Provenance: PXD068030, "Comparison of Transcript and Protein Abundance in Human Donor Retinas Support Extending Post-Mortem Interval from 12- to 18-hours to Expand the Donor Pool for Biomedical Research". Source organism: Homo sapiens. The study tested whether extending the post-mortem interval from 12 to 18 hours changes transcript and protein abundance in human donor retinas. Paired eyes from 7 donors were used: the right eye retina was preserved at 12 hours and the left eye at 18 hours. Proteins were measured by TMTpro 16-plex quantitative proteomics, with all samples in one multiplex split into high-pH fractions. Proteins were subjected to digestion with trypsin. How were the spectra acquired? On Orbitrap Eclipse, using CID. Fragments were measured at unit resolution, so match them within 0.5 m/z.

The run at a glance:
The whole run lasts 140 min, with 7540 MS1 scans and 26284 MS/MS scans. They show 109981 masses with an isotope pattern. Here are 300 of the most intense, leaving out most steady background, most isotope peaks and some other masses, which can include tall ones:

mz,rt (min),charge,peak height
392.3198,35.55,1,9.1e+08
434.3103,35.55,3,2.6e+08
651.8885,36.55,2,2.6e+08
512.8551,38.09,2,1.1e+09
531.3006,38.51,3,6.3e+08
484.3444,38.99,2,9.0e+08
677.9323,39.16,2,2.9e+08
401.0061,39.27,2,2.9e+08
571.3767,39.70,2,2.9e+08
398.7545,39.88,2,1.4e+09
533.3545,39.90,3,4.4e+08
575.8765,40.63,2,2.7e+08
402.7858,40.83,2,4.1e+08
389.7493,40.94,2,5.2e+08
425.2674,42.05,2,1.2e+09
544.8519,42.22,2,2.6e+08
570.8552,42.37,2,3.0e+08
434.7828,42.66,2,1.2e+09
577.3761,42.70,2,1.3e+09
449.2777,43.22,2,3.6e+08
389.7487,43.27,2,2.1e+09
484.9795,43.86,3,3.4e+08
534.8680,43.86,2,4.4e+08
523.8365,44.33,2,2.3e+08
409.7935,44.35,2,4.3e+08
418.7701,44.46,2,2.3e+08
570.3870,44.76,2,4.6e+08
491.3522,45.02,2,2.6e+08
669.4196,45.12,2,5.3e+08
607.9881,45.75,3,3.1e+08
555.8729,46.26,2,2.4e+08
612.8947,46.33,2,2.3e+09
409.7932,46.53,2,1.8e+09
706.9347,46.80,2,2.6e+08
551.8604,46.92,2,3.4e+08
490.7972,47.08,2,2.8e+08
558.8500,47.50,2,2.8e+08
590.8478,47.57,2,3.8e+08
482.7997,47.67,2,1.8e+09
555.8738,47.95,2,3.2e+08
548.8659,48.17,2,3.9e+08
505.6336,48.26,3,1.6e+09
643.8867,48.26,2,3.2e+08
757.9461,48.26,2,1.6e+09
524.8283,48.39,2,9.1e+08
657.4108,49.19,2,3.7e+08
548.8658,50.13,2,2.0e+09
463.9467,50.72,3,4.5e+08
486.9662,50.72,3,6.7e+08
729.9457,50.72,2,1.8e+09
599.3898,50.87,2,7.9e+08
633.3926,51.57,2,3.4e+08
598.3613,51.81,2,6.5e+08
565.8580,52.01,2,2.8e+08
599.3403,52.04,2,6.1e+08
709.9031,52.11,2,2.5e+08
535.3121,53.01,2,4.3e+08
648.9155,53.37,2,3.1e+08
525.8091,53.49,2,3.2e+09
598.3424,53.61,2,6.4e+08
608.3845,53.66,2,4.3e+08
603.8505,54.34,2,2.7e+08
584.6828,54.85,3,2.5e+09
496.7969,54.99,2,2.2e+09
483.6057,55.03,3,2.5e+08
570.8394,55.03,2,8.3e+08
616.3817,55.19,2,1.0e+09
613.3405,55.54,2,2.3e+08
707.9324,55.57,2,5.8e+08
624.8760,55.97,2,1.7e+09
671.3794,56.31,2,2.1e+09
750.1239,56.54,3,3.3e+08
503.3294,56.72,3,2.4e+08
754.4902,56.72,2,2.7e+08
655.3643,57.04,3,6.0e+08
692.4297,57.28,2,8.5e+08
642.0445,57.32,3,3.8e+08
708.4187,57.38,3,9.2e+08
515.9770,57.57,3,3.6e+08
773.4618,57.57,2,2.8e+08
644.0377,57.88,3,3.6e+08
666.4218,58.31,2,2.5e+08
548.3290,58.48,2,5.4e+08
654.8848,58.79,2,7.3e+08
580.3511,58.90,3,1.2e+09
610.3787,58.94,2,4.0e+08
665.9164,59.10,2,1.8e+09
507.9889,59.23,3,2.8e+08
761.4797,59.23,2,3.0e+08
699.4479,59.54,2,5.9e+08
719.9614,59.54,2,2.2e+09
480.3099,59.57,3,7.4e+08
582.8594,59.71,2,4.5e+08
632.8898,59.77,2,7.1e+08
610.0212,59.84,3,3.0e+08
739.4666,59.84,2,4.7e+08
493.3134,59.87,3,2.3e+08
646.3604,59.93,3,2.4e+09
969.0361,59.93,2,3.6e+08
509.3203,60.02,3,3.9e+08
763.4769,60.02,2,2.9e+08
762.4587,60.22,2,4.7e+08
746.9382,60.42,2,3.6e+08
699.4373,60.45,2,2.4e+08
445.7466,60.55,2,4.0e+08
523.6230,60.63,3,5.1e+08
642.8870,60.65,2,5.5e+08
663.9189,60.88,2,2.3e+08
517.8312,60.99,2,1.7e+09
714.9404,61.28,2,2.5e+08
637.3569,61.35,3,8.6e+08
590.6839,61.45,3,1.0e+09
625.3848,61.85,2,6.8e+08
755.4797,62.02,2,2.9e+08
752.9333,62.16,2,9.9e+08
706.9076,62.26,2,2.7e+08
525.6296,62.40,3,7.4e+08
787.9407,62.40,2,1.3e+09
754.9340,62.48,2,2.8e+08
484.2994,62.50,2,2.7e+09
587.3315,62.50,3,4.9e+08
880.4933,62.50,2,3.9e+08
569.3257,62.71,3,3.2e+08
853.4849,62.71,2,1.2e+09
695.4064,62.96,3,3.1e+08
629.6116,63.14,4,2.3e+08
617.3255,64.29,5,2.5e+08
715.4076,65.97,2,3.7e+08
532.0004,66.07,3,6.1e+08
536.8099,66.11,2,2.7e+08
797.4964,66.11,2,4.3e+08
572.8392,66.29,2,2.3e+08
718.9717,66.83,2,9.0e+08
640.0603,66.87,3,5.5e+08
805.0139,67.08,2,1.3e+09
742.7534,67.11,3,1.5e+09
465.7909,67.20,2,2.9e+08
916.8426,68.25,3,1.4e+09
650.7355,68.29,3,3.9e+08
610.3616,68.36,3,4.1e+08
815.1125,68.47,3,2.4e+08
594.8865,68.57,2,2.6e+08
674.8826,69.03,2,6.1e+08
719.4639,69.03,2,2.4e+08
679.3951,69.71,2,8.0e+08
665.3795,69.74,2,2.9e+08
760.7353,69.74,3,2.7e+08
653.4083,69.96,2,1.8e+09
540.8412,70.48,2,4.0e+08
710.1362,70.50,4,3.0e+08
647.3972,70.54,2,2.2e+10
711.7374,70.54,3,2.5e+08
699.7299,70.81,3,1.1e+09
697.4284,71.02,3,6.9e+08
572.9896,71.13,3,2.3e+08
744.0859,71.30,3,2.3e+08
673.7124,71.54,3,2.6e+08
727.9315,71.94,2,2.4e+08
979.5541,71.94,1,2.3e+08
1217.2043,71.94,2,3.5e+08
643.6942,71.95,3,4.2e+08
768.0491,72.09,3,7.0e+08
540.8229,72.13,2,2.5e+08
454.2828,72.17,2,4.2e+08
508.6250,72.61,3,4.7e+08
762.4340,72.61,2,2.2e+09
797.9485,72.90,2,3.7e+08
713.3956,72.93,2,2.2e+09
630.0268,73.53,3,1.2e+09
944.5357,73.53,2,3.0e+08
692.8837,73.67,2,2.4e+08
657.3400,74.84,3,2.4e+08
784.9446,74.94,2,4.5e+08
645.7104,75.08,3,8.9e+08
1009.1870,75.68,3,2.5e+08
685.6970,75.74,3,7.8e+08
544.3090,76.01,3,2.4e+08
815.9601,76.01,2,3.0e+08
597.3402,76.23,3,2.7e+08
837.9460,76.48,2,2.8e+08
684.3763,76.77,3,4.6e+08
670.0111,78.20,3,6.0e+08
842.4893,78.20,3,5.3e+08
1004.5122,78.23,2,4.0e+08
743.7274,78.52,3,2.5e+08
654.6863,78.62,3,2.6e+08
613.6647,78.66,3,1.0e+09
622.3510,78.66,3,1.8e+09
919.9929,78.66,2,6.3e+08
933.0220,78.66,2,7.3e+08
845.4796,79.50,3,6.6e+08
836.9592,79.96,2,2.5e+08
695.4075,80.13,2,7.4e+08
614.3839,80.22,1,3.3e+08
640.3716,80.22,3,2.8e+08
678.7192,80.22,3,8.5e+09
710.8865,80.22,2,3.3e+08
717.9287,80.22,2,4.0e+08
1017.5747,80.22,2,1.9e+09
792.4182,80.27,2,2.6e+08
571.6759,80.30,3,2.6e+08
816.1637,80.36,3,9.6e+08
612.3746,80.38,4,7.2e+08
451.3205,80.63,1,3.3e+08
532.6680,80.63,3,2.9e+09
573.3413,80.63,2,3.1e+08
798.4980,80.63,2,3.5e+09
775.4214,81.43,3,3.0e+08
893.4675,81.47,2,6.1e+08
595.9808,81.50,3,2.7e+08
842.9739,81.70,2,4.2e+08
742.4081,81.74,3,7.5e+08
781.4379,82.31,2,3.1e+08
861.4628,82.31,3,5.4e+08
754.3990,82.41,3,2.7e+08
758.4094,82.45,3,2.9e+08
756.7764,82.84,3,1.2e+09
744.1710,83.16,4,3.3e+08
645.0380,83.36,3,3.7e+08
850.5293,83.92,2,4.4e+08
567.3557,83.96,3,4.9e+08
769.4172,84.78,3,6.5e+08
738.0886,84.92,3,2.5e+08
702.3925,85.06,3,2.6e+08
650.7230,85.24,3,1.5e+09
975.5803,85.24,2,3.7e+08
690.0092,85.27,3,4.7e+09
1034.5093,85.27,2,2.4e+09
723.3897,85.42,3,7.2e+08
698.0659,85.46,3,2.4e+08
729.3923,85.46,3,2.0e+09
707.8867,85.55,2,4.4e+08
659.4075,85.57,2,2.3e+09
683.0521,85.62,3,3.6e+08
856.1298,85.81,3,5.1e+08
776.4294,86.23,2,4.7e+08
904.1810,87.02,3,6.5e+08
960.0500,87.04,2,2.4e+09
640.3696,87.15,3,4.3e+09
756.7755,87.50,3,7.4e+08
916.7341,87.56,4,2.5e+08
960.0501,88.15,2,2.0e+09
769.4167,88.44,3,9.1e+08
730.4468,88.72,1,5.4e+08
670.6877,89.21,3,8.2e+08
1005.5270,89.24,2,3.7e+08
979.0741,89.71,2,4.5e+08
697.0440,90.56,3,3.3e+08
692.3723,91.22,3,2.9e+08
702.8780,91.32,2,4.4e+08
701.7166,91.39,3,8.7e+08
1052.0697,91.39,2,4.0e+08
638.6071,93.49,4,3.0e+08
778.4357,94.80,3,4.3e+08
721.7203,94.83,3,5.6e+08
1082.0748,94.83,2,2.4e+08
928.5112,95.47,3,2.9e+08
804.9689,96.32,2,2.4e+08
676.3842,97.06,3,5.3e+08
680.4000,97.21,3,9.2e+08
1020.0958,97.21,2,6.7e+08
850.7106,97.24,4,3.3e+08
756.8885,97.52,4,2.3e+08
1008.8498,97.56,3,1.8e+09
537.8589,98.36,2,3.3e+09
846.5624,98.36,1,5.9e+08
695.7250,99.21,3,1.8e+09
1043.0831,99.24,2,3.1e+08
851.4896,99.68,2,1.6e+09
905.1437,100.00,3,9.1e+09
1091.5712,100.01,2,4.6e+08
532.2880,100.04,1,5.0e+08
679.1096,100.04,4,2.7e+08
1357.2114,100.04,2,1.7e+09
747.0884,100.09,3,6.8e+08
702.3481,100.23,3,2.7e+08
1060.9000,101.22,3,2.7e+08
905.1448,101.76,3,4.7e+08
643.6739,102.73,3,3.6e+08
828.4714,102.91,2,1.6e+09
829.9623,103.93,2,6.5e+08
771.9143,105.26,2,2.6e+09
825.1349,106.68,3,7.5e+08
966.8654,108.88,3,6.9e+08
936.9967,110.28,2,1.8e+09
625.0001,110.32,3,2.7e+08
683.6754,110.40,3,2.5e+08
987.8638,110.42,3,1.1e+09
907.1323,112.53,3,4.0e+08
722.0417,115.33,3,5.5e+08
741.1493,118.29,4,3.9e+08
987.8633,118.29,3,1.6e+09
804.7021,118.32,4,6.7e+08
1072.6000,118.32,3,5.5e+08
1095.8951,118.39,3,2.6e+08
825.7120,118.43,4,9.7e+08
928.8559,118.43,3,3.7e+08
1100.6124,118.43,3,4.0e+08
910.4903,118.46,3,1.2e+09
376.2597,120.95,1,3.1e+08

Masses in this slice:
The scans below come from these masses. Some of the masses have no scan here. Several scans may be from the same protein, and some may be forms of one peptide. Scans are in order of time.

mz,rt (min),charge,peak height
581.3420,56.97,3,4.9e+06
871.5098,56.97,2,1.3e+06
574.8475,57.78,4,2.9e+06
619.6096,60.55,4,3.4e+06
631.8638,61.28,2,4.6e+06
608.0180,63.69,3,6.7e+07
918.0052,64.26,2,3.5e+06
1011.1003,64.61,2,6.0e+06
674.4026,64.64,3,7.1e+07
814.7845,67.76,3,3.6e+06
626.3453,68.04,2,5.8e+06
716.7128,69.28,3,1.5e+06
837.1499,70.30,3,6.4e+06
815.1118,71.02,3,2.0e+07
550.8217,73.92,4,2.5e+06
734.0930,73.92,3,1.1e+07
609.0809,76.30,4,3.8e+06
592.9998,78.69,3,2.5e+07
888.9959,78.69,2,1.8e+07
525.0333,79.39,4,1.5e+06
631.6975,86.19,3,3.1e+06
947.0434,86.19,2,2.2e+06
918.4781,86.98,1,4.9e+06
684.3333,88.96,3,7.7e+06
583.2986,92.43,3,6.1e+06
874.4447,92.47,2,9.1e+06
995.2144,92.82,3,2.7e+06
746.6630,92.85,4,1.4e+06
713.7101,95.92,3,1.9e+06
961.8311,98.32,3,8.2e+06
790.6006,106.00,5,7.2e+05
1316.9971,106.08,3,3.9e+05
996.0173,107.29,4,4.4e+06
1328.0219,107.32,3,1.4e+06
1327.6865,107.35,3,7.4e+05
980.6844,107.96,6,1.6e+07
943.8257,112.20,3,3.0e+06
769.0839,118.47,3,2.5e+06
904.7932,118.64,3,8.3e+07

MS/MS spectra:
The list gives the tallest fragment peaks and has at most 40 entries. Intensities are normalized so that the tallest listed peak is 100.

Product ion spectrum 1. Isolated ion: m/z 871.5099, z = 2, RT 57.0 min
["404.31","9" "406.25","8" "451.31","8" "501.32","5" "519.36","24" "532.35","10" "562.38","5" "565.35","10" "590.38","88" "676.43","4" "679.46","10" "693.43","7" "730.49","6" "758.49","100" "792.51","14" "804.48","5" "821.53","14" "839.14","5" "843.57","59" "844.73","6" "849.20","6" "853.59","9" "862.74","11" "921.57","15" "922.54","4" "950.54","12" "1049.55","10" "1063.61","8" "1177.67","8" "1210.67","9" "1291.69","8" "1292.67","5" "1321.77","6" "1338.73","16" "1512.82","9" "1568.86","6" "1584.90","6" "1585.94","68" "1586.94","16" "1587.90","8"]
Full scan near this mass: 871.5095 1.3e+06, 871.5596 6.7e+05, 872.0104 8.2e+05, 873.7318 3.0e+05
Fragment ions: y1+ at 451.31; y2+ at 565.35; y3+ at 693.43; y4+ at 821.53; y5+ at 950.54; y6+ at 1063.61; y7+ at 1210.67; y8+ at 1338.73; b1+ at 404.31; b2+ at 532.35; b3+ at 679.46; b4+ at 792.51; b5+ at 921.57; b6+ at 1049.55; b7+ at 1177.67; b8+ at 1291.69; y3-NH3+ at 676.43; y4-NH3+ at 804.48; y8-NH3+ at 1321.77; prec-H2O++ at 862.74; b5+ M+1 at 922.54; b8+ M+1 at 1292.67
Possible sequences:
1. [TMTpro]-VQFLEQQNK[TMTpro], probability 0.99
Protein: Keratin, type II cytoskeletal 4 (KRT4, P19013) (or a close relative), a common contaminant

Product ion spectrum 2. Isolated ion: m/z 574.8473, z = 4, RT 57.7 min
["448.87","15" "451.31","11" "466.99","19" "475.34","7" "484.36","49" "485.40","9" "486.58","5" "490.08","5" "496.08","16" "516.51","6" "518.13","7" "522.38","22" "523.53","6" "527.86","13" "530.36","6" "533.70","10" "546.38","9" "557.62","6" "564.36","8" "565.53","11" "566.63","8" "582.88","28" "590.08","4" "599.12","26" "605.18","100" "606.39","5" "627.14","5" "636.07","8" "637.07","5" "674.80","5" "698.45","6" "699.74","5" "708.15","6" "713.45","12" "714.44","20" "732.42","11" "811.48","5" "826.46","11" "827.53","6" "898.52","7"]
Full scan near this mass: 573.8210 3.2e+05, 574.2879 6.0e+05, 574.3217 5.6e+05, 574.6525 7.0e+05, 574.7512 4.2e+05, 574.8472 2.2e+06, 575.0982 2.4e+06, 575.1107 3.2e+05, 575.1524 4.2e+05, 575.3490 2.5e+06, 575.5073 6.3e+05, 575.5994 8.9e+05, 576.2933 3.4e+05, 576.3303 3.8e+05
Fragment ions: y4+ at 484.36; y6+ at 698.45; y7+ at 811.48; y8+ at 898.52; y11+++ at 522.38; y12+++ at 565.53; b4+ at 732.42; b5++ at 582.88; b8+++ at 496.08; b11+++ at 605.18; b4-H2O+ at 714.44; y5+ or b11-H2O+++ at 599.12; y4+ M+1 at 485.40
Possible sequences:
1. [TMTpro]-LNAEK[TMTpro]PHSIVDPLVR, probability 0.98
Protein: 1-phosphatidylinositol 4,5-bisphosphate phosphodiesterase delta-3 (PLCD3, Q8N3E9)

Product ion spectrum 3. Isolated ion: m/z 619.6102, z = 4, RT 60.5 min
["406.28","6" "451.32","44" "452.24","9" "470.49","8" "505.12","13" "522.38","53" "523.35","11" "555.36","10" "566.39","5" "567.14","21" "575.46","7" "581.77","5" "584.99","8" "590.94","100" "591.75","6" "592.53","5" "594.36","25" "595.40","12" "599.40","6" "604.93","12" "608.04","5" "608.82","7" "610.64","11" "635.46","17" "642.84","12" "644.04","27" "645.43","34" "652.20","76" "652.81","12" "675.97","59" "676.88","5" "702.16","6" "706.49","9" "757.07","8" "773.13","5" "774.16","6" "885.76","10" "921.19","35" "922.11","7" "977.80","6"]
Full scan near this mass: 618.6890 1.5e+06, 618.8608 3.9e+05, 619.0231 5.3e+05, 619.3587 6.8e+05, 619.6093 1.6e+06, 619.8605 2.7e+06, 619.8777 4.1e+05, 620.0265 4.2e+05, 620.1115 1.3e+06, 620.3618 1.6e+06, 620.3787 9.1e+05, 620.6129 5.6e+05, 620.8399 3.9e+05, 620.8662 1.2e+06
Fragment ions: y1+ at 451.32; y2+ at 522.38; y3+ at 635.46; y4+ at 706.49; b2+ at 555.36; b4++ at 406.28; b5++ at 470.49; b7++ at 575.46; b8++ at 644.04; b10++ at 757.07; b10+++ at 505.12; b11+++ at 567.14; b12++ at 885.76; b12+++ at 590.94; b13++ at 921.19; b14+++ at 652.20; b15+++ at 675.97; y1+ M+1 at 452.24; y2+ M+1 at 523.35
Possible sequences:
1. [TMTpro]-LHQQQPLHPEWAALAK[TMTpro], probability 0.99
Protein: Methylmalonyl-CoA mutase, mitochondrial (MMUT, P22033)

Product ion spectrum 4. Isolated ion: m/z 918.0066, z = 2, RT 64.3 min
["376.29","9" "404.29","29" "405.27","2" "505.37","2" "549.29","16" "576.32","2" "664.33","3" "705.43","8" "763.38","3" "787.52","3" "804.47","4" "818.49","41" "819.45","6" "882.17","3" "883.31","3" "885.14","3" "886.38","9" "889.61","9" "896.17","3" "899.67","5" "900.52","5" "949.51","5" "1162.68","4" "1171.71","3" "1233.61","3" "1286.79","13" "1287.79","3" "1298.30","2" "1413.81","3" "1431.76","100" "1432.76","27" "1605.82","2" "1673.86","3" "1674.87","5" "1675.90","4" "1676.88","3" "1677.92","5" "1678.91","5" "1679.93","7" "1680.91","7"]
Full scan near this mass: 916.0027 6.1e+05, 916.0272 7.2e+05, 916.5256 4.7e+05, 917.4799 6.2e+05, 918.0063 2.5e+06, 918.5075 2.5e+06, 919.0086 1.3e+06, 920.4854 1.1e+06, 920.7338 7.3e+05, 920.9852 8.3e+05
Fragment ions: y4+ at 549.29; y5+ at 664.33; y6+ at 763.38; y8+ at 949.51; y10+ at 1162.68; y11+ at 1233.61; y13+ at 1431.76; b1+ at 404.29; b5+ at 787.52; b6+ at 886.38; b9+ at 1171.71; b10+ at 1286.79; y13-H2O+ at 1413.81; a1+ at 376.29; b1+ M+1 at 405.27; b10+ M+1 at 1287.79; y13+ M+1 at 1432.76
Possible sequences:
1. [TMTpro]-VPTANVSVVDLTC[Carbamidomethyl]R, probability 0.99
Protein: Glyceraldehyde-3-phosphate dehydrogenase (GAPDH, P04406)

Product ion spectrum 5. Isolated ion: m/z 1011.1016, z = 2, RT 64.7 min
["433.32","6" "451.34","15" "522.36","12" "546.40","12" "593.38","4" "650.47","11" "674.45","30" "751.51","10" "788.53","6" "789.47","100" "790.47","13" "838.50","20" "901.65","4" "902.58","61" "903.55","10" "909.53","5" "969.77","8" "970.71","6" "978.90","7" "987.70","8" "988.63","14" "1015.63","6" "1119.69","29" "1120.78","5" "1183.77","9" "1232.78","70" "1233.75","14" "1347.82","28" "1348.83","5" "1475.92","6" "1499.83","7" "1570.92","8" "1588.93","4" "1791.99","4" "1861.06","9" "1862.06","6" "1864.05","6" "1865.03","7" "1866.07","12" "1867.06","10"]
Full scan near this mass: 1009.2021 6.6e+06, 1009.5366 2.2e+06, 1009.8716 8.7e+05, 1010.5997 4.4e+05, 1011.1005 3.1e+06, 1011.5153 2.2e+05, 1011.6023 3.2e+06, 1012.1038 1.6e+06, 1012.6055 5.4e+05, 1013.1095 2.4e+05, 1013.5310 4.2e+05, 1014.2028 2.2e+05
Fragment ions: y1+ at 451.34; y2+ at 522.36; y3+ at 593.38; y4+ at 650.47; y5+ at 751.51; y6+ at 838.50; y7+ at 909.53; y9+ at 1119.69; y10+ at 1232.78; y11+ at 1347.82; y12+ at 1475.92; y13+ at 1588.93; b3+ at 546.40; b4+ at 674.45; b5+ at 789.47; b6+ at 902.58; b7+ at 1015.63; b9+ at 1183.77; b13+ at 1499.83; b14+ at 1570.92; y8-H2O+ at 988.63; a7+ at 987.70; b5+ M+1 at 790.47; b6+ M+1 at 903.55; y9+ M+1 at 1120.78; y10+ M+1 at 1233.75; y11+ M+1 at 1348.83
Possible sequences:
1. [TMTpro]-GALQN[Deamidated]IIPASTGAAK[TMTpro], probability 0.95
Protein: Glyceraldehyde-3-phosphate dehydrogenase (GAPDH, P04406)

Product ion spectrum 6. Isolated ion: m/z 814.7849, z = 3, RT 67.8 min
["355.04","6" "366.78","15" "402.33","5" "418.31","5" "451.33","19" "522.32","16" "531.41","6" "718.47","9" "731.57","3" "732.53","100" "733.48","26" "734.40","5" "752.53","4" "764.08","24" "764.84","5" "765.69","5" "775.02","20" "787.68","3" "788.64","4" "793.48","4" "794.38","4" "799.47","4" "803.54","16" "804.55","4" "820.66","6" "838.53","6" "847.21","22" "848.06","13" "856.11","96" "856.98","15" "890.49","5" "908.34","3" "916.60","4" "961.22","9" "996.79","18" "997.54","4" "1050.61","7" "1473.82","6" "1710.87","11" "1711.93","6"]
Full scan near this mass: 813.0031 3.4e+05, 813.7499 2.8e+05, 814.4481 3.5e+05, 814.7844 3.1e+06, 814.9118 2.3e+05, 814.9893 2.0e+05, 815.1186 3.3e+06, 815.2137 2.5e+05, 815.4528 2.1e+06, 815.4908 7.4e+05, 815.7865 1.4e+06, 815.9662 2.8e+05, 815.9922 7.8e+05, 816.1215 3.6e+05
Fragment ions: y1+ at 451.33; y2+ at 522.32; y4+ at 732.53; y6+ at 916.60; b1+ at 418.31; b2+ at 531.41; b6+ at 890.49; b7+ at 1050.61; b11++ at 764.08; b15++ at 961.22; b16++ at 996.79; y4++ or b4++ at 366.78; y5+ or b5+ at 803.54; y13-H2O++ or b13-H2O++ at 847.21; y13++ or b13++ at 856.11; y13+ or b13+ at 1710.87; y4+ M+1 at 733.48
Possible sequences:
1. [TMTpro]-IISNASC[Carbamidomethyl]TTNC[Carbamidomethyl]LAPLAK[TMTpro], probability 0.99
Protein: Glyceraldehyde-3-phosphate dehydrogenase (GAPDH, P04406)

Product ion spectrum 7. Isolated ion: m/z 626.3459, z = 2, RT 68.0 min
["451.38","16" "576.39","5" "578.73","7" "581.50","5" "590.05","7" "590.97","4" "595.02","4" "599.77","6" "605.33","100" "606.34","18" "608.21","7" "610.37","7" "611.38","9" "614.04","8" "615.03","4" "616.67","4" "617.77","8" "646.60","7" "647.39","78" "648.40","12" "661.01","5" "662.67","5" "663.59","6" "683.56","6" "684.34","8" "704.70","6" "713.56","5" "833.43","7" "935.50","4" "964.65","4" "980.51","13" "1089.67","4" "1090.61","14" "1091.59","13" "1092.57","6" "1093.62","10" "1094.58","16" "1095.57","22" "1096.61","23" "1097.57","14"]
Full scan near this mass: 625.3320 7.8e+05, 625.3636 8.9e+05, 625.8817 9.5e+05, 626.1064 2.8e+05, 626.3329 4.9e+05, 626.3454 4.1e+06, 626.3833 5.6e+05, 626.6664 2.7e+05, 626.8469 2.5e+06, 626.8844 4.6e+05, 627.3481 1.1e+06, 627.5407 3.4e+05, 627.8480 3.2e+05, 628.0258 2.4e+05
Fragment ions: none made
Possible sequences: none found

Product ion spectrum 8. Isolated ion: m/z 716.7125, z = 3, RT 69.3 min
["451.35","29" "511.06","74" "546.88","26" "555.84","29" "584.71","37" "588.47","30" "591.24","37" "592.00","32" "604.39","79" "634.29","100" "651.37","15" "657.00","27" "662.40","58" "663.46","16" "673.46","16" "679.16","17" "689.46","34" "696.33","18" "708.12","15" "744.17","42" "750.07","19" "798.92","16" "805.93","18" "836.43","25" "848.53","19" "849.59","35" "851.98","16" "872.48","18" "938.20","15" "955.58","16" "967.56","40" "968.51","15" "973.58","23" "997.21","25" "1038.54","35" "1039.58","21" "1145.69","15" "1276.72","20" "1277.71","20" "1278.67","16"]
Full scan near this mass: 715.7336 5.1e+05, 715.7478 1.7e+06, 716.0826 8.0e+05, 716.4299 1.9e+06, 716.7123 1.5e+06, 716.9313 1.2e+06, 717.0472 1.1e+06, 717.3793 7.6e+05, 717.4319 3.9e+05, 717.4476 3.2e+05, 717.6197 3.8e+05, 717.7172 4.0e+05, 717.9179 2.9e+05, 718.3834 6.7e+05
Fragment ions: y6+ at 673.46; y7+ at 836.43; y8+ at 967.56; y9+ at 1038.54; y10++ at 588.47; y11+ at 1276.72; y13++ at 744.17; b3+ at 662.40; b5+ at 872.48; b6+ at 973.58; b7++ at 555.84; b8++ at 591.24; b9++ at 657.00; b12++ at 851.98; b6-H2O+ at 955.58; a3+ at 634.29; b3+ M+1 at 663.46; y8+ M+1 at 968.51; y9+ M+1 at 1039.58; y11+ M+1 at 1277.71
Possible sequences:
1. [TMTpro]-NNEPLTHAMYNLASLR, probability 0.99
Protein: ATP-dependent RNA helicase DHX30 (DHX30, Q7L2E3)

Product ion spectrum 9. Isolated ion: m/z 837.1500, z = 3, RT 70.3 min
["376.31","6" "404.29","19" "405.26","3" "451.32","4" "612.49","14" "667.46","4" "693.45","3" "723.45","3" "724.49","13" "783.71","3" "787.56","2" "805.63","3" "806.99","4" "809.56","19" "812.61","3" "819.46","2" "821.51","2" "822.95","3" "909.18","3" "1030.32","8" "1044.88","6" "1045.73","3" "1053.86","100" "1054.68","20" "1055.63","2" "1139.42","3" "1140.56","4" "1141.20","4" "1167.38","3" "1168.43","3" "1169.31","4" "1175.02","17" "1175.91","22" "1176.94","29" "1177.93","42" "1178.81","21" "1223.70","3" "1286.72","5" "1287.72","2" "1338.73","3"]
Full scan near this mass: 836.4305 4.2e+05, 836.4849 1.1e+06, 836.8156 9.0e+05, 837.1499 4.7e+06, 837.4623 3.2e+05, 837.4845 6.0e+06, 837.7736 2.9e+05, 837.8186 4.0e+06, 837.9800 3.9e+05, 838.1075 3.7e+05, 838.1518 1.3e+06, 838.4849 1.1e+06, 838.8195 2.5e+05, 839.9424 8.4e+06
Against scan 4, this peptide measures about 674.43 Da heavier. Shared peaks include that scan's b1+, b5+ and b10+. Shifted by that mass: scan 4's y4+ to 1223.70 (y7+ here), y5+ to 1338.73 (y8+ here).
Fragment ions: y1+ at 451.32; y3+ at 693.45; y7+ at 1223.70; y7++ at 612.49; y8+ at 1338.73; y11++ at 812.61; y16++ at 1053.86; b1+ at 404.29; b5+ at 787.56; b10+ at 1286.72; b14++ at 909.18; b16++ at 1030.32; a1+ at 376.31; b1+ M+1 at 405.26; b10+ M+1 at 1287.72
Possible sequences:
1. [TMTpro]-VPTANVSVVDLTC[Carbamidomethyl]RLEK[TMTpro], probability 0.90
Protein: Glyceraldehyde-3-phosphate dehydrogenase (GAPDH, P04406)

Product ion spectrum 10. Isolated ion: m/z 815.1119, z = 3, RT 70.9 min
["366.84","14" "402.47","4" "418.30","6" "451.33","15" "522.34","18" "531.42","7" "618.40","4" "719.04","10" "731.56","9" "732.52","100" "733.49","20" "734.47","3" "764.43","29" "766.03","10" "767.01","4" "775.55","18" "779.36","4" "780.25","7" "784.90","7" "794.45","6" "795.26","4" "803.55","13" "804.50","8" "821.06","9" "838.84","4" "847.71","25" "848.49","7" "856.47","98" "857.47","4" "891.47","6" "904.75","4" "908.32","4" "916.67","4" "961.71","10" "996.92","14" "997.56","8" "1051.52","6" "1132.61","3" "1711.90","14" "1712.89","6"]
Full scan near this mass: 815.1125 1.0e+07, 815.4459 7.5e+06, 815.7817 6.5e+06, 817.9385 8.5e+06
Compared with scan 6, this peptide measures about 0.98 Da heavier. The peaks in common include scan 6's b2+, b11++, b15++, b16++, y1+, y2+, y4+ and y6+.
Fragment ions: y1+ at 451.33; y2+ at 522.34; y4+ at 732.52; y4++ at 366.84; y5+ at 803.55; y5++ at 402.47; y6+ at 916.67; b1+ at 418.30; b2+ at 531.42; b5+ at 804.50; b6+ at 891.47; b7+ at 1051.52; b11++ at 764.43; b12++ at 821.06; b13+ at 1711.90; b15++ at 961.71; b16++ at 996.92; b13-H2O++ or y13-NH3++ at 847.71; b13+ M+1 at 1712.89
Possible sequences:
1. [TMTpro]-IISN[Deamidated]ASC[Carbamidomethyl]TTNC[Carbamidomethyl]LAPLAK[TMTpro], probability 0.98
Protein: Glyceraldehyde-3-phosphate dehydrogenase (GAPDH, P04406)

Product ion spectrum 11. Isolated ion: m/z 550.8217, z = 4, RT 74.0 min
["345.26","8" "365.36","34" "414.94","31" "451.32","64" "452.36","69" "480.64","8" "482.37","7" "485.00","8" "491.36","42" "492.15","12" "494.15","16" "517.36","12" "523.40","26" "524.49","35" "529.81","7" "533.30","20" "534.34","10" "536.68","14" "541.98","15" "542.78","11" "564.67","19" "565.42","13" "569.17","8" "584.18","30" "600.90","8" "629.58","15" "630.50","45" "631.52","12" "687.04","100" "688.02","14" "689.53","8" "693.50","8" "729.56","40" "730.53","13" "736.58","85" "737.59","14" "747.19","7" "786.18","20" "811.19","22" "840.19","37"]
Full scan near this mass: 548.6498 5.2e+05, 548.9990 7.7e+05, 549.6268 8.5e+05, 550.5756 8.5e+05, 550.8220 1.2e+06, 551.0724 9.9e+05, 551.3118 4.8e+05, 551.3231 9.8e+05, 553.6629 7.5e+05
Fragment ions: y1+ at 451.32; y8++ at 629.58; y9++ at 687.04; y10++ at 736.58; y10+++ at 491.36; y11++ at 786.18; y11+++ at 524.49; b2+ at 517.36; b3+ at 630.50; b4+ at 729.56; b10++ at 689.53; b11++ at 747.19; b12++ at 840.19; b3+ M+1 at 631.52; b4+ M+1 at 730.53
Possible sequences:
1. [TMTpro]-VLLVVDEPHADWAK[TMTpro], probability 0.99
Protein: Synapsin-2 (SYN2, Q92777)

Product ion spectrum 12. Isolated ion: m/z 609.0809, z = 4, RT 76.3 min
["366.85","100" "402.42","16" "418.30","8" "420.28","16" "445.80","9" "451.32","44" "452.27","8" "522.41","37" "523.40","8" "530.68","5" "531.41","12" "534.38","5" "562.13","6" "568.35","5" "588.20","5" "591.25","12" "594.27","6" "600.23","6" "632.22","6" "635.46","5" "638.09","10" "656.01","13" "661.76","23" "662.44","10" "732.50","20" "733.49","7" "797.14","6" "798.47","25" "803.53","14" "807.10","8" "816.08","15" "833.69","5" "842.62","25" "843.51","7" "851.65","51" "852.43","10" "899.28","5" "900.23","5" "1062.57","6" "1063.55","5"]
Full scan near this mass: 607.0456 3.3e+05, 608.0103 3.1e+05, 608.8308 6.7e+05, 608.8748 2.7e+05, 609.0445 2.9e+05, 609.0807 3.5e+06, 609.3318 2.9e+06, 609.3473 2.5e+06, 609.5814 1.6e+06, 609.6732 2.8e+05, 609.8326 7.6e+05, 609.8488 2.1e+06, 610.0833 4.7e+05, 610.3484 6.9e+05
Relative to scan 6, the neutral mass is about 9.04 Da lighter. Shared peaks include that scan's b1+, b2+, y1+ and y2+.
Fragment ions: y1+ at 451.32; y2+ at 522.41; y3+ at 635.46; y7++ at 534.38; y8++ at 591.25; b1+ at 418.30; b2+ at 531.41; b6++ at 445.80; y4++ or b4++ at 366.85; y5++ or b5++ at 402.42; y4+ or b4+ at 732.50; y5+ or b5+ at 803.53; y12++ or b12++ at 816.08; b13-H2O++ or y13-H2O++ at 842.62; y13++ or b13++ at 851.65; y1+ M+1 at 452.27; y2+ M+1 at 523.40
Possible sequences:
1. [TMTpro]-IISNASC[Carbamidomethyl]TTNC[Trioxidation]LAPLAK[TMTpro], probability 0.80
Protein: Glyceraldehyde-3-phosphate dehydrogenase (GAPDH, P04406), if the peptide is right

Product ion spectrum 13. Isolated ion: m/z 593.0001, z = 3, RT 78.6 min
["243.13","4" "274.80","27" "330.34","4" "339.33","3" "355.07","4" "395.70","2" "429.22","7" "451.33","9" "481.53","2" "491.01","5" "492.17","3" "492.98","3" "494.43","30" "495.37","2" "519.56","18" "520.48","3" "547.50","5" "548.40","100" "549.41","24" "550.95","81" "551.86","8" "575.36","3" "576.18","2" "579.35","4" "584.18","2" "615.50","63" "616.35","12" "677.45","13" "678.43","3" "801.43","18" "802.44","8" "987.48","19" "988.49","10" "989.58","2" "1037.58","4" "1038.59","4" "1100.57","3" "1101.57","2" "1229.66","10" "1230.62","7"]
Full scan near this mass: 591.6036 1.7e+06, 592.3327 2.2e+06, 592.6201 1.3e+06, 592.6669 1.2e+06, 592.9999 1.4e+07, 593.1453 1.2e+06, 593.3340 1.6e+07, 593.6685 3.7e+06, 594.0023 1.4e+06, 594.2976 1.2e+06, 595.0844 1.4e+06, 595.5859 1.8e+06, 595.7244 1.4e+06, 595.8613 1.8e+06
Fragment ions: y1+ at 451.33; y2+ at 548.40; y2++ at 274.80; y3+ at 677.45; y3++ at 339.33; b4+ at 801.43; b5+ at 987.48; b5++ at 494.43; b6+ at 1100.57; b6++ at 550.95; b7+ at 1229.66; b7++ at 615.50; y2+ M+1 at 549.41; y3+ M+1 at 678.43; b4+ M+1 at 802.44; b5+ M+1 at 988.49; b6+ M+1 at 1101.57; b7+ M+1 at 1230.62
Possible sequences:
1. [TMTpro]-GEYFWLEPK[TMTpro], probability 0.99
Protein: Large neutral amino acids transporter small subunit 2 (SLC7A8, Q9UHI5)

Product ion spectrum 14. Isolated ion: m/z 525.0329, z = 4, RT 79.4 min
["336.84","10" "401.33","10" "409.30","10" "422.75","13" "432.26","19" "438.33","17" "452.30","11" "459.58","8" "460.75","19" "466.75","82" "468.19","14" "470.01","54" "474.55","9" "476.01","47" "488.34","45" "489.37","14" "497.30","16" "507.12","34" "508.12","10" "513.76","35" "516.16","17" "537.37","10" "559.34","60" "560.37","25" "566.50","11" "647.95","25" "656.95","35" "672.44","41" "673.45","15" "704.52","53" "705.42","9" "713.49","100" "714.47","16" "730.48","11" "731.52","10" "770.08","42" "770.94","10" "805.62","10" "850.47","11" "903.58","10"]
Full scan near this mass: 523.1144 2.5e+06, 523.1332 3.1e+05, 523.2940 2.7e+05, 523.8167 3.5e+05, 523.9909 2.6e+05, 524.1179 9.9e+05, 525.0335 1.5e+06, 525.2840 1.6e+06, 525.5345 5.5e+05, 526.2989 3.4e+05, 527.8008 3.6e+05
Fragment ions: y3+ at 401.33; y4+ at 488.34; y5+ at 559.34; y6+ at 672.44; y6++ at 336.84; y12+++ at 466.75; b8++ at 656.95; b9++ at 713.49; b9+++ at 476.01; b10++ at 770.08; b10+++ at 513.76; b11++ at 805.62; b8-H2O++ at 647.95; b9-H2O++ at 704.52; y10++ or b12+++ at 566.50; y4+ M+1 at 489.37; y5+ M+1 at 560.37; y6+ M+1 at 673.45
Possible sequences:
1. [TMTpro]-EHEEHVC[Carbamidomethyl]SILASLLR, probability 0.99
Protein: Beta-catenin-like protein 1 (CTNNBL1, Q8WYA6)

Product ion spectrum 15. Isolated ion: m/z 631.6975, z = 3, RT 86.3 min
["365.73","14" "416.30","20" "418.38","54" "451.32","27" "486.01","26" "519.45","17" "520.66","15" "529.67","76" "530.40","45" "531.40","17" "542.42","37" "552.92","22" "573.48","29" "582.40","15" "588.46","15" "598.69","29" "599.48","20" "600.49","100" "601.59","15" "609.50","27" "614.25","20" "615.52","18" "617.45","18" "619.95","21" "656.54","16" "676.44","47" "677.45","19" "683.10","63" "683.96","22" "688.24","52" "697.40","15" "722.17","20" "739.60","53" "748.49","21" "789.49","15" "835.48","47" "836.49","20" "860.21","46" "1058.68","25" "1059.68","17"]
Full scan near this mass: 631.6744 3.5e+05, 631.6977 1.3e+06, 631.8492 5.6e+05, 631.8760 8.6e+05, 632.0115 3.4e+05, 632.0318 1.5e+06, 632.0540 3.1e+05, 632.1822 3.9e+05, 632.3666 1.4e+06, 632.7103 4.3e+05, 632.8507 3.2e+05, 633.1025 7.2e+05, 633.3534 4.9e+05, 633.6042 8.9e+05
Fragment ions: y3+ at 416.30; y5+ at 676.44; y6+ at 789.49; y9+ at 1058.68; y9++ at 529.67; y10++ at 573.48; b5+ at 748.49; b6+ at 835.48; b6++ at 418.38; b9++ at 552.92; b10++ at 609.50; b11++ at 683.10; b12++ at 739.60; b14++ at 860.21; b4-H2O+ at 617.45; b10-H2O++ at 600.49; y5+ M+1 at 677.45; b6+ M+1 at 836.49; y9+ M+1 at 1059.68
Possible sequences:
1. [TMTpro]-DGASLSPATLFIQIR, probability 0.90
Protein: 1-phosphatidylinositol 4,5-bisphosphate phosphodiesterase delta-3 (PLCD3, Q8N3E9)

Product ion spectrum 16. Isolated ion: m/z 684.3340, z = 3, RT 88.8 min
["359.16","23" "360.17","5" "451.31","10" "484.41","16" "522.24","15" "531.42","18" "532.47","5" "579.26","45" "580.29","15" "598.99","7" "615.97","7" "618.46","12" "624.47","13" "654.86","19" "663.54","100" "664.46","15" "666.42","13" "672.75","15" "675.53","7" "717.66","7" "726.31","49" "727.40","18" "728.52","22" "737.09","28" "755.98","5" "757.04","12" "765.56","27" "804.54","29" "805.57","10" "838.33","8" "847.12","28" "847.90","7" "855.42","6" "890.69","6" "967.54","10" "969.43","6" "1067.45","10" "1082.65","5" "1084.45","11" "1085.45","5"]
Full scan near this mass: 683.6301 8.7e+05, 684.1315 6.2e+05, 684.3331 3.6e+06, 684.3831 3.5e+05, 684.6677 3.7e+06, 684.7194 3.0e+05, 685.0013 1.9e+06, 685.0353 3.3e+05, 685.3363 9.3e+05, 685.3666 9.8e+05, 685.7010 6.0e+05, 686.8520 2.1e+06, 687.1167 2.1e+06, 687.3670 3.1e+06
Fragment ions: y3+ at 359.16; y4+ at 522.24; y5+ at 579.26; y6+ at 726.31; y7+ at 855.42; y8+ at 969.43; y9+ at 1084.45; y10++ at 624.47; b2+ at 531.42; b3+ at 618.46; b4+ at 804.54; b5+ at 967.54; b5++ at 484.41; b6+ at 1082.65; b7++ at 598.99; b8++ at 663.54; b9++ at 737.09; b10++ at 765.56; b11++ at 847.12; b12++ at 890.69; y9-NH3+ at 1067.45; y3+ M+1 at 360.17; b2+ M+1 at 532.47; y5+ M+1 at 580.29; y6+ M+1 at 727.40; b4+ M+1 at 805.57; y9+ M+1 at 1085.45
Possible sequences:
1. [TMTpro]-LISWYDNEFGYSN[Ammonia-loss]R, probability 0.70
Protein: Glyceraldehyde-3-phosphate dehydrogenase (GAPDH, P04406), if the peptide is right

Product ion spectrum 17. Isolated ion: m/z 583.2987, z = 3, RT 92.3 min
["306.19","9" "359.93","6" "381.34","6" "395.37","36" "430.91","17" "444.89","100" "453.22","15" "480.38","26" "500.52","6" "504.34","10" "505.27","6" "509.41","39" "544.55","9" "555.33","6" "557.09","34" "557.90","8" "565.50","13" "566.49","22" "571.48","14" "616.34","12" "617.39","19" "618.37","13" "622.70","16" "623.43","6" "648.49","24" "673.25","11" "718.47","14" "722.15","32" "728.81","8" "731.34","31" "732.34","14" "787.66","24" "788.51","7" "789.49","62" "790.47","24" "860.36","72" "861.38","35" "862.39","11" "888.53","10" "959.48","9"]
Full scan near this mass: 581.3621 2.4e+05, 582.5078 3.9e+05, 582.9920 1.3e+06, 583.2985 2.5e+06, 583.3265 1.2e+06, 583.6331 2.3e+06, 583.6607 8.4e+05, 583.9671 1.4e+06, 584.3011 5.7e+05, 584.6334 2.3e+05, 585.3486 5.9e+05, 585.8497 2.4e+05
Fragment ions: y2+ at 306.19; y3+ at 453.22; y4+ at 616.34; y5+ at 731.34; y6+ at 860.36; y6++ at 430.91; y7+ at 959.48; y7++ at 480.38; y9++ at 544.55; b4+ at 718.47; b4++ at 359.93; b5+ at 789.49; b5++ at 395.37; b6+ at 888.53; b6++ at 444.89; b7++ at 509.41; b9++ at 648.49; b10++ at 722.15; b11++ at 787.66; b7-H2O++ at 500.52; y5+ M+1 at 732.34; b5+ M+1 at 790.47; y6+ M+1 at 861.38
Possible sequences:
1. [TMTpro]-WLGGAVEDYFMR, probability 0.99
Protein: Pre-rRNA-processing protein TSR2 homolog (TSR2, Q969E8)

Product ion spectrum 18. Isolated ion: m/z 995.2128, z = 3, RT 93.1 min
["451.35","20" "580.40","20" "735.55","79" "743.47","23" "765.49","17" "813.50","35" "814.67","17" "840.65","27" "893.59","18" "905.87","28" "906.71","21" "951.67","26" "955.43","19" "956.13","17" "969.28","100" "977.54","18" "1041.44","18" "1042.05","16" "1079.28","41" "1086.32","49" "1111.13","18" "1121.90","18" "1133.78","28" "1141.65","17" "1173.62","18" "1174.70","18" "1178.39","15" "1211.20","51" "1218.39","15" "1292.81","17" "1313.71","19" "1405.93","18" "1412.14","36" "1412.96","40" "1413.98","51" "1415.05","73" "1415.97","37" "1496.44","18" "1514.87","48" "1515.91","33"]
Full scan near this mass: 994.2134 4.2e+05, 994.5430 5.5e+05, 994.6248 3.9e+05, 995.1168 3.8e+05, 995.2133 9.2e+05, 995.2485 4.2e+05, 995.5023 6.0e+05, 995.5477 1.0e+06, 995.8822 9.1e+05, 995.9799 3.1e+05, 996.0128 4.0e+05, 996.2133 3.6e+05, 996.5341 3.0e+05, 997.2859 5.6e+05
Fragment ions: y7+ at 813.50; y11+ at 1173.62; y14+ at 1514.87; y19++ at 1174.70; b4+ at 765.49; b5+ at 893.59; b8++ at 735.55; b10++ at 840.65; b11++ at 905.87; b15++ at 1086.32; b16++ at 1121.90; b17++ at 1178.39; y7+ M+1 at 814.67; y14+ M+1 at 1515.91
Possible sequences:
1. [TMTpro]-ETTEQSGK[TMTpro]PIMSSADALLDLIR, probability 0.90
Protein: Excitatory amino acid transporter 5 (SLC1A7, O00341)

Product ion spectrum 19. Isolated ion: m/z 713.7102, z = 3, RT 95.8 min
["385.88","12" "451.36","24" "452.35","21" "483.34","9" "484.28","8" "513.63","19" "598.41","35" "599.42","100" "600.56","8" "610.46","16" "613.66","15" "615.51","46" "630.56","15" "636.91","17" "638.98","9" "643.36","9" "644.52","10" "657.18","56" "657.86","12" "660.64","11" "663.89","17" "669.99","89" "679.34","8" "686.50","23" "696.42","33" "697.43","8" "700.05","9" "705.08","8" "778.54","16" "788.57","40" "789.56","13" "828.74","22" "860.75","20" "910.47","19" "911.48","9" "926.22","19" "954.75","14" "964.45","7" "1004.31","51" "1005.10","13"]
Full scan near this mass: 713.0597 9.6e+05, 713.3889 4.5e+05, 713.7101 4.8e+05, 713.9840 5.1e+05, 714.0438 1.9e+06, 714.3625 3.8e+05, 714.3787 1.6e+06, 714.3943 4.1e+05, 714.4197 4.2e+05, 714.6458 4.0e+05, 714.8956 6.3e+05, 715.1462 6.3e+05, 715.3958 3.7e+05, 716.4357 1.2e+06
Fragment ions: y8+ at 910.47; b3+ at 630.56; b5+ at 788.57; b10++ at 615.51; b11++ at 663.89; b14++ at 860.75; b15++ at 926.22; b17++ at 1004.31; y9-NH3+ at 964.45; b16++ or b7-H2O+ at 954.75; b5+ M+1 at 789.56; y8+ M+1 at 911.48
Possible sequences:
1. [TMTpro]-VIISAPSADAPM[Oxidation]FVMGVN, probability 0.45
2. [TMTpro]-VIISAPSADAPMFVM[Oxidation]GVN, probability 0.15
These differ only in where the modification sits.
Protein: Glyceraldehyde-3-phosphate dehydrogenase (GAPDH, P04406), if the peptide is right

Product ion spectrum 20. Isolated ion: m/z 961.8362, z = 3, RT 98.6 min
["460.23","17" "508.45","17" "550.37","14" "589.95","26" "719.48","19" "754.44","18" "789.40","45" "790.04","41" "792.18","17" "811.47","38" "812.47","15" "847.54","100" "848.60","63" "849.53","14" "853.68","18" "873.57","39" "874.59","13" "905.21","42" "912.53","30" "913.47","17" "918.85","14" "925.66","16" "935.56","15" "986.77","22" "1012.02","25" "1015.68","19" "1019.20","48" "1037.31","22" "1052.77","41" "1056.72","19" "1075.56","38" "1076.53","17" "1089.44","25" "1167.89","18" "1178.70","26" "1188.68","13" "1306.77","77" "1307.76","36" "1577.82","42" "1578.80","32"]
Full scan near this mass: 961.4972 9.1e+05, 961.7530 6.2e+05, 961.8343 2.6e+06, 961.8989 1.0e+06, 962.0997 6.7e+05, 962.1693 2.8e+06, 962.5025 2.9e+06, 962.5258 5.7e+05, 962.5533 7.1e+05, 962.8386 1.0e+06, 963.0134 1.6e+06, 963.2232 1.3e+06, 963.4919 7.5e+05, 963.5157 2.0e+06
Fragment ions: y4+ at 550.37; y6+ at 754.44; y7+ at 811.47; y8+ at 912.53; y9+ at 1075.56; y10+ at 1188.68; y13+ at 1577.82; y13++ at 789.40; y14++ at 853.68; y17++ at 1019.20; b4+ at 719.48; b5+ at 847.54; b7+ at 1015.68; b7++ at 508.45; b8+ at 1178.70; b8++ at 589.95; b9+ at 1306.77; b13++ at 905.21; b14++ at 986.77; b15++ at 1037.31; b18++ at 1167.89; b16-H2O++ at 1056.72; y7+ M+1 at 812.47; y8+ M+1 at 913.47; y9+ M+1 at 1076.53; b9+ M+1 at 1307.76; y13+ M+1 at 1578.80
Possible sequences:
1. [TMTpro]-TLTVQPAYQPEYLYTGGFDFLR, probability 0.99
Protein: Protein furry homolog (FRY, Q5TBA9)

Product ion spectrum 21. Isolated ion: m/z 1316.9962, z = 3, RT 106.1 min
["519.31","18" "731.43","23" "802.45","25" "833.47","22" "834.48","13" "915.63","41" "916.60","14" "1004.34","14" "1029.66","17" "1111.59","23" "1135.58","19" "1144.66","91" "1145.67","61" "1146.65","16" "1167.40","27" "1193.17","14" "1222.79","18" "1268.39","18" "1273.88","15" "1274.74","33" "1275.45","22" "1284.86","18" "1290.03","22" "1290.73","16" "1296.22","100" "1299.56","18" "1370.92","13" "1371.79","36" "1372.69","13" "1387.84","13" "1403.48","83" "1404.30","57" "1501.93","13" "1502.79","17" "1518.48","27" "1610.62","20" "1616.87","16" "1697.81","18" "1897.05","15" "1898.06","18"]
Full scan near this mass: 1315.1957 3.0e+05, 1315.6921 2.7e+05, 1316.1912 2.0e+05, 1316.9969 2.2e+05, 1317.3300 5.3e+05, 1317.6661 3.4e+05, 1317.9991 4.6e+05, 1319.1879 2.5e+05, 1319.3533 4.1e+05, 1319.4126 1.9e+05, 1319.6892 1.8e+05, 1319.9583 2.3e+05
Fragment ions: y5+ at 833.47; y7+ at 1111.59; y16++ at 1167.40; y20++ at 1403.48; b2+ at 519.31; b4+ at 731.43; b5+ at 802.45; b6+ at 915.63; b7+ at 1029.66; b8+ at 1144.66; b11+ at 1501.93; b12+ at 1616.87; b15++ at 1004.34; b10-NH3+ at 1371.79; y5+ M+1 at 834.48; b6+ M+1 at 916.60; b8+ M+1 at 1145.67; b10-NH3+ M+1 at 1372.69
Possible sequences:
1. [TMTpro]-VDIVAINDPFIDLNYM[Oxidation]VYM[Oxidation]FQYDSTHGK[TMTpro], probability 0.90
Protein: Glyceraldehyde-3-phosphate dehydrogenase (GAPDH, P04406)

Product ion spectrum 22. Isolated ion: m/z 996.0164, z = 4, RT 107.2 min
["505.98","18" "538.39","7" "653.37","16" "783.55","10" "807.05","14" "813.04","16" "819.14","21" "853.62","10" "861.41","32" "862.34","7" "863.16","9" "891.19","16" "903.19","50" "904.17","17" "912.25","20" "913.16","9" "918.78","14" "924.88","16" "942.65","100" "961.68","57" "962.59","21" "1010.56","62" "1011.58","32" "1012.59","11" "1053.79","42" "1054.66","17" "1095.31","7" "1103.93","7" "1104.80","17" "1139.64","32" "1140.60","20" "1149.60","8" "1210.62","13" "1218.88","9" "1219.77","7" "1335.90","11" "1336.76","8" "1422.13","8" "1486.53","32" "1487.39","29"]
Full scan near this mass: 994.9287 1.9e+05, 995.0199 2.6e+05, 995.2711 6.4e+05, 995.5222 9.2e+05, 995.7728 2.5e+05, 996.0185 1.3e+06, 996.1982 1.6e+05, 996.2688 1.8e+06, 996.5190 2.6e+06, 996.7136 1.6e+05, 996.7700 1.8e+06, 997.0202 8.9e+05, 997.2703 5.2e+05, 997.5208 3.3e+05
Fragment ions: y2+ at 538.39; y3+ at 653.37; y6+ at 1010.56; y6++ at 505.98; y7+ at 1139.64; y8+ at 1210.62; b10++ at 783.55; b11++ at 819.14; b13++ at 912.25; b14++ at 961.68; b16++ at 1053.79; b17++ at 1103.93; b19++ at 1218.88; b21++ at 1335.90; b23++ at 1422.13; b24++ at 1486.53; b17-H2O++ at 1095.31; y6+ M+1 at 1011.58; y7+ M+1 at 1140.60
Possible sequences:
1. [TMTpro]-VENHYDFQDIASVVALTQTYATAEPFIDSK[TMTpro], probability 0.99
Protein: Synapsin-2 (SYN2, Q92777)

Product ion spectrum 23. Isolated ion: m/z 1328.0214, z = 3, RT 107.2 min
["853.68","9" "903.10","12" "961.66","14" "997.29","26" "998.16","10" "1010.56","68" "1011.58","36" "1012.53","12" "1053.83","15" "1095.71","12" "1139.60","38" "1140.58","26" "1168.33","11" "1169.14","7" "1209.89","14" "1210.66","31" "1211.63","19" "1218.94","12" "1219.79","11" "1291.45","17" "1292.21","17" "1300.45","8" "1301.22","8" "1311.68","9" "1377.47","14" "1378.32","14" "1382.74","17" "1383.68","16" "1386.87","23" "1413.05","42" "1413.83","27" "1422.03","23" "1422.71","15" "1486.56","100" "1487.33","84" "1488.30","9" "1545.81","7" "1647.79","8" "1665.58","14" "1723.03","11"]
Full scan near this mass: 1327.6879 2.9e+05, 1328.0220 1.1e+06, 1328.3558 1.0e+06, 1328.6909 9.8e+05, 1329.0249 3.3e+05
Fragment ions: y6+ at 1010.56; y7+ at 1139.60; y8+ at 1210.66; y9+ at 1311.68; y10+ at 1382.74; y11+ at 1545.81; y23++ at 1386.87; b14++ at 961.66; b15++ at 997.29; b16++ at 1053.83; b18++ at 1168.33; b19++ at 1218.94; b20++ at 1300.45; b23++ at 1422.03; b24++ at 1486.56; y6+ M+1 at 1011.58; y7+ M+1 at 1140.58; y8+ M+1 at 1211.63; y10+ M+1 at 1383.68
Possible sequences:
1. [TMTpro]-VENHYDFQDIASVVALTQTYATAEPFIDSK[TMTpro] selected as M+1, probability 0.80
2. [TMTpro]-VEN[Deamidated]HYDFQDIASVVALTQTYATAEPFIDSK[TMTpro], probability 0.05
Protein: Synapsin-2 (SYN2, Q92777)

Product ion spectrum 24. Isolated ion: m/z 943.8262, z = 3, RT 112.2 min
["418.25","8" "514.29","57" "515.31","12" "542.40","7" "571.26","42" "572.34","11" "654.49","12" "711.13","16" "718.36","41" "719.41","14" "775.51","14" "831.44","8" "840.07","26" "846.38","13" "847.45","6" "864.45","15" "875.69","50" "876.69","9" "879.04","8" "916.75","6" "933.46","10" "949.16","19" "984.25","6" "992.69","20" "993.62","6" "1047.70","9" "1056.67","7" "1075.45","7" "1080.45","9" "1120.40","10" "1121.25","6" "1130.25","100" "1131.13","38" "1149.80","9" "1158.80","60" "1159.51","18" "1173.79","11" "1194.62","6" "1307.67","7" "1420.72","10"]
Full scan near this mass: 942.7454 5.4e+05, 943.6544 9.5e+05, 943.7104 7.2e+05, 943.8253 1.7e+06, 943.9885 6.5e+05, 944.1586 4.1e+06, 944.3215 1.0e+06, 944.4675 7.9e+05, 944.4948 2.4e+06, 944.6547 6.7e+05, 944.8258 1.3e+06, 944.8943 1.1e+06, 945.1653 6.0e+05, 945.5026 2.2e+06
Fragment ions: y4+ at 514.29; y5+ at 571.26; y6+ at 718.36; y7+ at 846.38; y8+ at 933.46; y9+ at 1080.45; b1+ at 418.25; b5+ at 864.45; b8+ at 1194.62; b9+ at 1307.67; b9++ at 654.49; b10+ at 1420.72; b11++ at 775.51; b12++ at 840.07; b13++ at 875.69; b14++ at 949.16; b15++ at 992.69; b16++ at 1056.67; b17++ at 1130.25; b18++ at 1158.80; b16-H2O++ at 1047.70; b18-H2O++ at 1149.80; b12-H2O++ or b12-NH3++ at 831.44; y4+ M+1 at 515.31; y5+ M+1 at 572.34; y6+ M+1 at 719.41; y7+ M+1 at 847.45
Possible sequences:
1. [TMTpro]-LSPYVSNELLEEAFSQFGPIER, probability 0.99
Protein: Splicing factor, proline- and glutamine-rich (SFPQ, P23246)

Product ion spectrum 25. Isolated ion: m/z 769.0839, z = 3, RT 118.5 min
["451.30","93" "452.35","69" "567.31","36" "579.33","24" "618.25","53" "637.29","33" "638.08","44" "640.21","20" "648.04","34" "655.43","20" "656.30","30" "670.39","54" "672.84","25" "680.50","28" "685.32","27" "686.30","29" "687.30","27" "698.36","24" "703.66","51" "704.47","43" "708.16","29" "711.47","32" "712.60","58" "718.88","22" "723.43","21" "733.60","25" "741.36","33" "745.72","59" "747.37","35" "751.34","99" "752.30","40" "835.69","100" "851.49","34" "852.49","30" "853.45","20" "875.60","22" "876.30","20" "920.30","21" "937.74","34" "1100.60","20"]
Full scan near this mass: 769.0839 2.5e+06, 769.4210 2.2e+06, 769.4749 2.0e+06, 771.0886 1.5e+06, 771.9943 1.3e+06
Fragment ions: y4+ at 618.25; y12++ at 751.34; y14++ at 851.49; b10++ at 672.84; b14++ at 937.74; b13-H2O++ at 835.69; y10++ or b9++ at 637.29
Possible sequences:
1. [TMTpro]-EIGTVIDQIAETLWEQR, probability 0.70
Protein: Isoform 4 of Atlastin-2 (ATL2, Q8NHH9-4), if the peptide is right

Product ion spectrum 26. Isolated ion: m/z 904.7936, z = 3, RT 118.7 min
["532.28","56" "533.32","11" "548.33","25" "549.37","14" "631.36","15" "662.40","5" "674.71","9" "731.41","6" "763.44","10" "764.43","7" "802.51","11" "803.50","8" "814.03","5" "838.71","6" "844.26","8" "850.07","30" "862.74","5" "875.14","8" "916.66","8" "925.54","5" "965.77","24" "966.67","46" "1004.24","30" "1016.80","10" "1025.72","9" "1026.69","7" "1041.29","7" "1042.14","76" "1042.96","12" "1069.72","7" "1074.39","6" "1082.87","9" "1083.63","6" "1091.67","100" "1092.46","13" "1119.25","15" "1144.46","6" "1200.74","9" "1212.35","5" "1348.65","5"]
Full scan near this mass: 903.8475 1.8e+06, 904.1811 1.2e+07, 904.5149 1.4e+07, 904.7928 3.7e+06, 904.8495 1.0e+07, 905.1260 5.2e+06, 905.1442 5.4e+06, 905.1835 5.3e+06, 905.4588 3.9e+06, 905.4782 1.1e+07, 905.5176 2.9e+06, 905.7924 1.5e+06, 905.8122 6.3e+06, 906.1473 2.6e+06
Against scan 21, this peptide measures about 1236.61 Da lighter. Shared peaks include that scan's b4+, b5+, b8+ and b15++.
Fragment ions: b4+ at 731.41; b5+ at 802.51; b8+ at 1144.46; b15++ at 1004.24; b16++ at 1069.72; b17++ at 1119.25; b18++ at 1200.74
Possible sequences:
1. [TMTpro]-VDIVAINDPFIDLNYMVYM[Oxidation]F, probability 0.60
Protein: Glyceraldehyde-3-phosphate dehydrogenase (GAPDH, P04406), if the peptide is right

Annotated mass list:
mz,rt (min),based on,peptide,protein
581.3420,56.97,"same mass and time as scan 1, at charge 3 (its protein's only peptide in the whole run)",[TMTpro]-VQFLEQQNK[TMTpro],"KRT4 (or a close relative), a contaminant (rests on one peptide)"
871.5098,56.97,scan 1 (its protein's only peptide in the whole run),[TMTpro]-VQFLEQQNK[TMTpro],"KRT4 (or a close relative), a contaminant (rests on one peptide)"
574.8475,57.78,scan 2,[TMTpro]-LNAEK[TMTpro]PHSIVDPLVR,PLCD3
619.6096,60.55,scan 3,[TMTpro]-LHQQQPLHPEWAALAK[TMTpro],MMUT
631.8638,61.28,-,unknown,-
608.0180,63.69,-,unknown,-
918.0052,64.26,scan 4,[TMTpro]-VPTANVSVVDLTC[Carbamidomethyl]R,GAPDH
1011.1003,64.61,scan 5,[TMTpro]-GALQN[Deamidated]IIPASTGAAK[TMTpro],GAPDH
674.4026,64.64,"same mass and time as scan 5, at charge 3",[TMTpro]-GALQN[Deamidated]IIPASTGAAK[TMTpro],GAPDH
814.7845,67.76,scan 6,[TMTpro]-IISNASC[Carbamidomethyl]TTNC[Carbamidomethyl]LAPLAK[TMTpro],GAPDH
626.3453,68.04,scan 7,unknown,-
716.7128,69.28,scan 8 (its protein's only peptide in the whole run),[TMTpro]-NNEPLTHAMYNLASLR,DHX30 (rests on one peptide)
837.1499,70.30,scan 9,[TMTpro]-VPTANVSVVDLTC[Carbamidomethyl]RLEK[TMTpro],GAPDH
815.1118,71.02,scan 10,[TMTpro]-IISN[Deamidated]ASC[Carbamidomethyl]TTNC[Carbamidomethyl]LAPLAK[TMTpro],GAPDH
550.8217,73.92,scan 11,[TMTpro]-VLLVVDEPHADWAK[TMTpro],SYN2
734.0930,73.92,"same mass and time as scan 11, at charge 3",[TMTpro]-VLLVVDEPHADWAK[TMTpro],SYN2
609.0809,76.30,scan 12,[TMTpro]-IISNASC[Carbamidomethyl]TTNC[Trioxidation]LAPLAK[TMTpro] (uncertain),"GAPDH, if the peptide is right"
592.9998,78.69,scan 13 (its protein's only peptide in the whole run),[TMTpro]-GEYFWLEPK[TMTpro],SLC7A8 (rests on one peptide)
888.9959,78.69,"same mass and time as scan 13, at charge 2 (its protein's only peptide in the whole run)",[TMTpro]-GEYFWLEPK[TMTpro],SLC7A8 (rests on one peptide)
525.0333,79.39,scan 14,[TMTpro]-EHEEHVC[Carbamidomethyl]SILASLLR,CTNNBL1
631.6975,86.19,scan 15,[TMTpro]-DGASLSPATLFIQIR,PLCD3
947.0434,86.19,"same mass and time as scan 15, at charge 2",[TMTpro]-DGASLSPATLFIQIR,PLCD3
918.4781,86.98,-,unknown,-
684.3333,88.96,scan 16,[TMTpro]-LISWYDNEFGYSN[Ammonia-loss]R (uncertain),"GAPDH, if the peptide is right"
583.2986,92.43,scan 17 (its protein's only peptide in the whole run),[TMTpro]-WLGGAVEDYFMR,TSR2 (rests on one peptide)
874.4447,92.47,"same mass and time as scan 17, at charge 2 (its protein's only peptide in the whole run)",[TMTpro]-WLGGAVEDYFMR,TSR2 (rests on one peptide)
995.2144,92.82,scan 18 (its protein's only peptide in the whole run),[TMTpro]-ETTEQSGK[TMTpro]PIMSSADALLDLIR,SLC1A7 (rests on one peptide)
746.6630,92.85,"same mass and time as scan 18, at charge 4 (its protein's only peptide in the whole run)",[TMTpro]-ETTEQSGK[TMTpro]PIMSSADALLDLIR,SLC1A7 (rests on one peptide)
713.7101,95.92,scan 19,[TMTpro]-VIISAPSADAPM[Oxidation]FVMGVN (only a guess),"GAPDH, if the peptide is right"
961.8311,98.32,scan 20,[TMTpro]-TLTVQPAYQPEYLYTGGFDFLR,FRY
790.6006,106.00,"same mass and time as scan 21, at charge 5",[TMTpro]-VDIVAINDPFIDLNYM[Oxidation]VYM[Oxidation]FQYDSTHGK[TMTpro],GAPDH
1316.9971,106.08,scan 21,[TMTpro]-VDIVAINDPFIDLNYM[Oxidation]VYM[Oxidation]FQYDSTHGK[TMTpro],GAPDH
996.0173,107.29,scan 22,[TMTpro]-VENHYDFQDIASVVALTQTYATAEPFIDSK[TMTpro],SYN2
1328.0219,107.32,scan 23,[TMTpro]-VENHYDFQDIASVVALTQTYATAEPFIDSK[TMTpro] selected as M+1 (modification uncertain),SYN2
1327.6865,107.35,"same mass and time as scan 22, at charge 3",[TMTpro]-VENHYDFQDIASVVALTQTYATAEPFIDSK[TMTpro],SYN2
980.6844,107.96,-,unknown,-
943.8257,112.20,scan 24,[TMTpro]-LSPYVSNELLEEAFSQFGPIER,SFPQ
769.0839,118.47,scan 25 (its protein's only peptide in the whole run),[TMTpro]-EIGTVIDQIAETLWEQR (uncertain),"ATL2, if the peptide is right (rests on one peptide)"
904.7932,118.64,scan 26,[TMTpro]-VDIVAINDPFIDLNYMVYM[Oxidation]F (uncertain),"GAPDH, if the peptide is right"

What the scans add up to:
- Scans 2 and 15: 2 peptides of 1-phosphatidylinositol 4,5-bisphosphate phosphodiesterase delta-3 (PLCD3, Q8N3E9). These scans cover residues 675-689 and 771-785 of its 789 residues.
- Scans 4, 5, 6, 9, 10 and 21: 5 peptides of Glyceraldehyde-3-phosphate dehydrogenase (GAPDH, P04406). These scans cover residues 28-55, 146-162, 201-215 and 235-251 of its 335 residues. Scans 12, 16, 19 and 26 may belong here too.
- Scans 11, 22 and 23: 2 peptides of Synapsin-2 (SYN2, Q92777). These scans cover residues 115-128 and 282-311 of its 582 residues.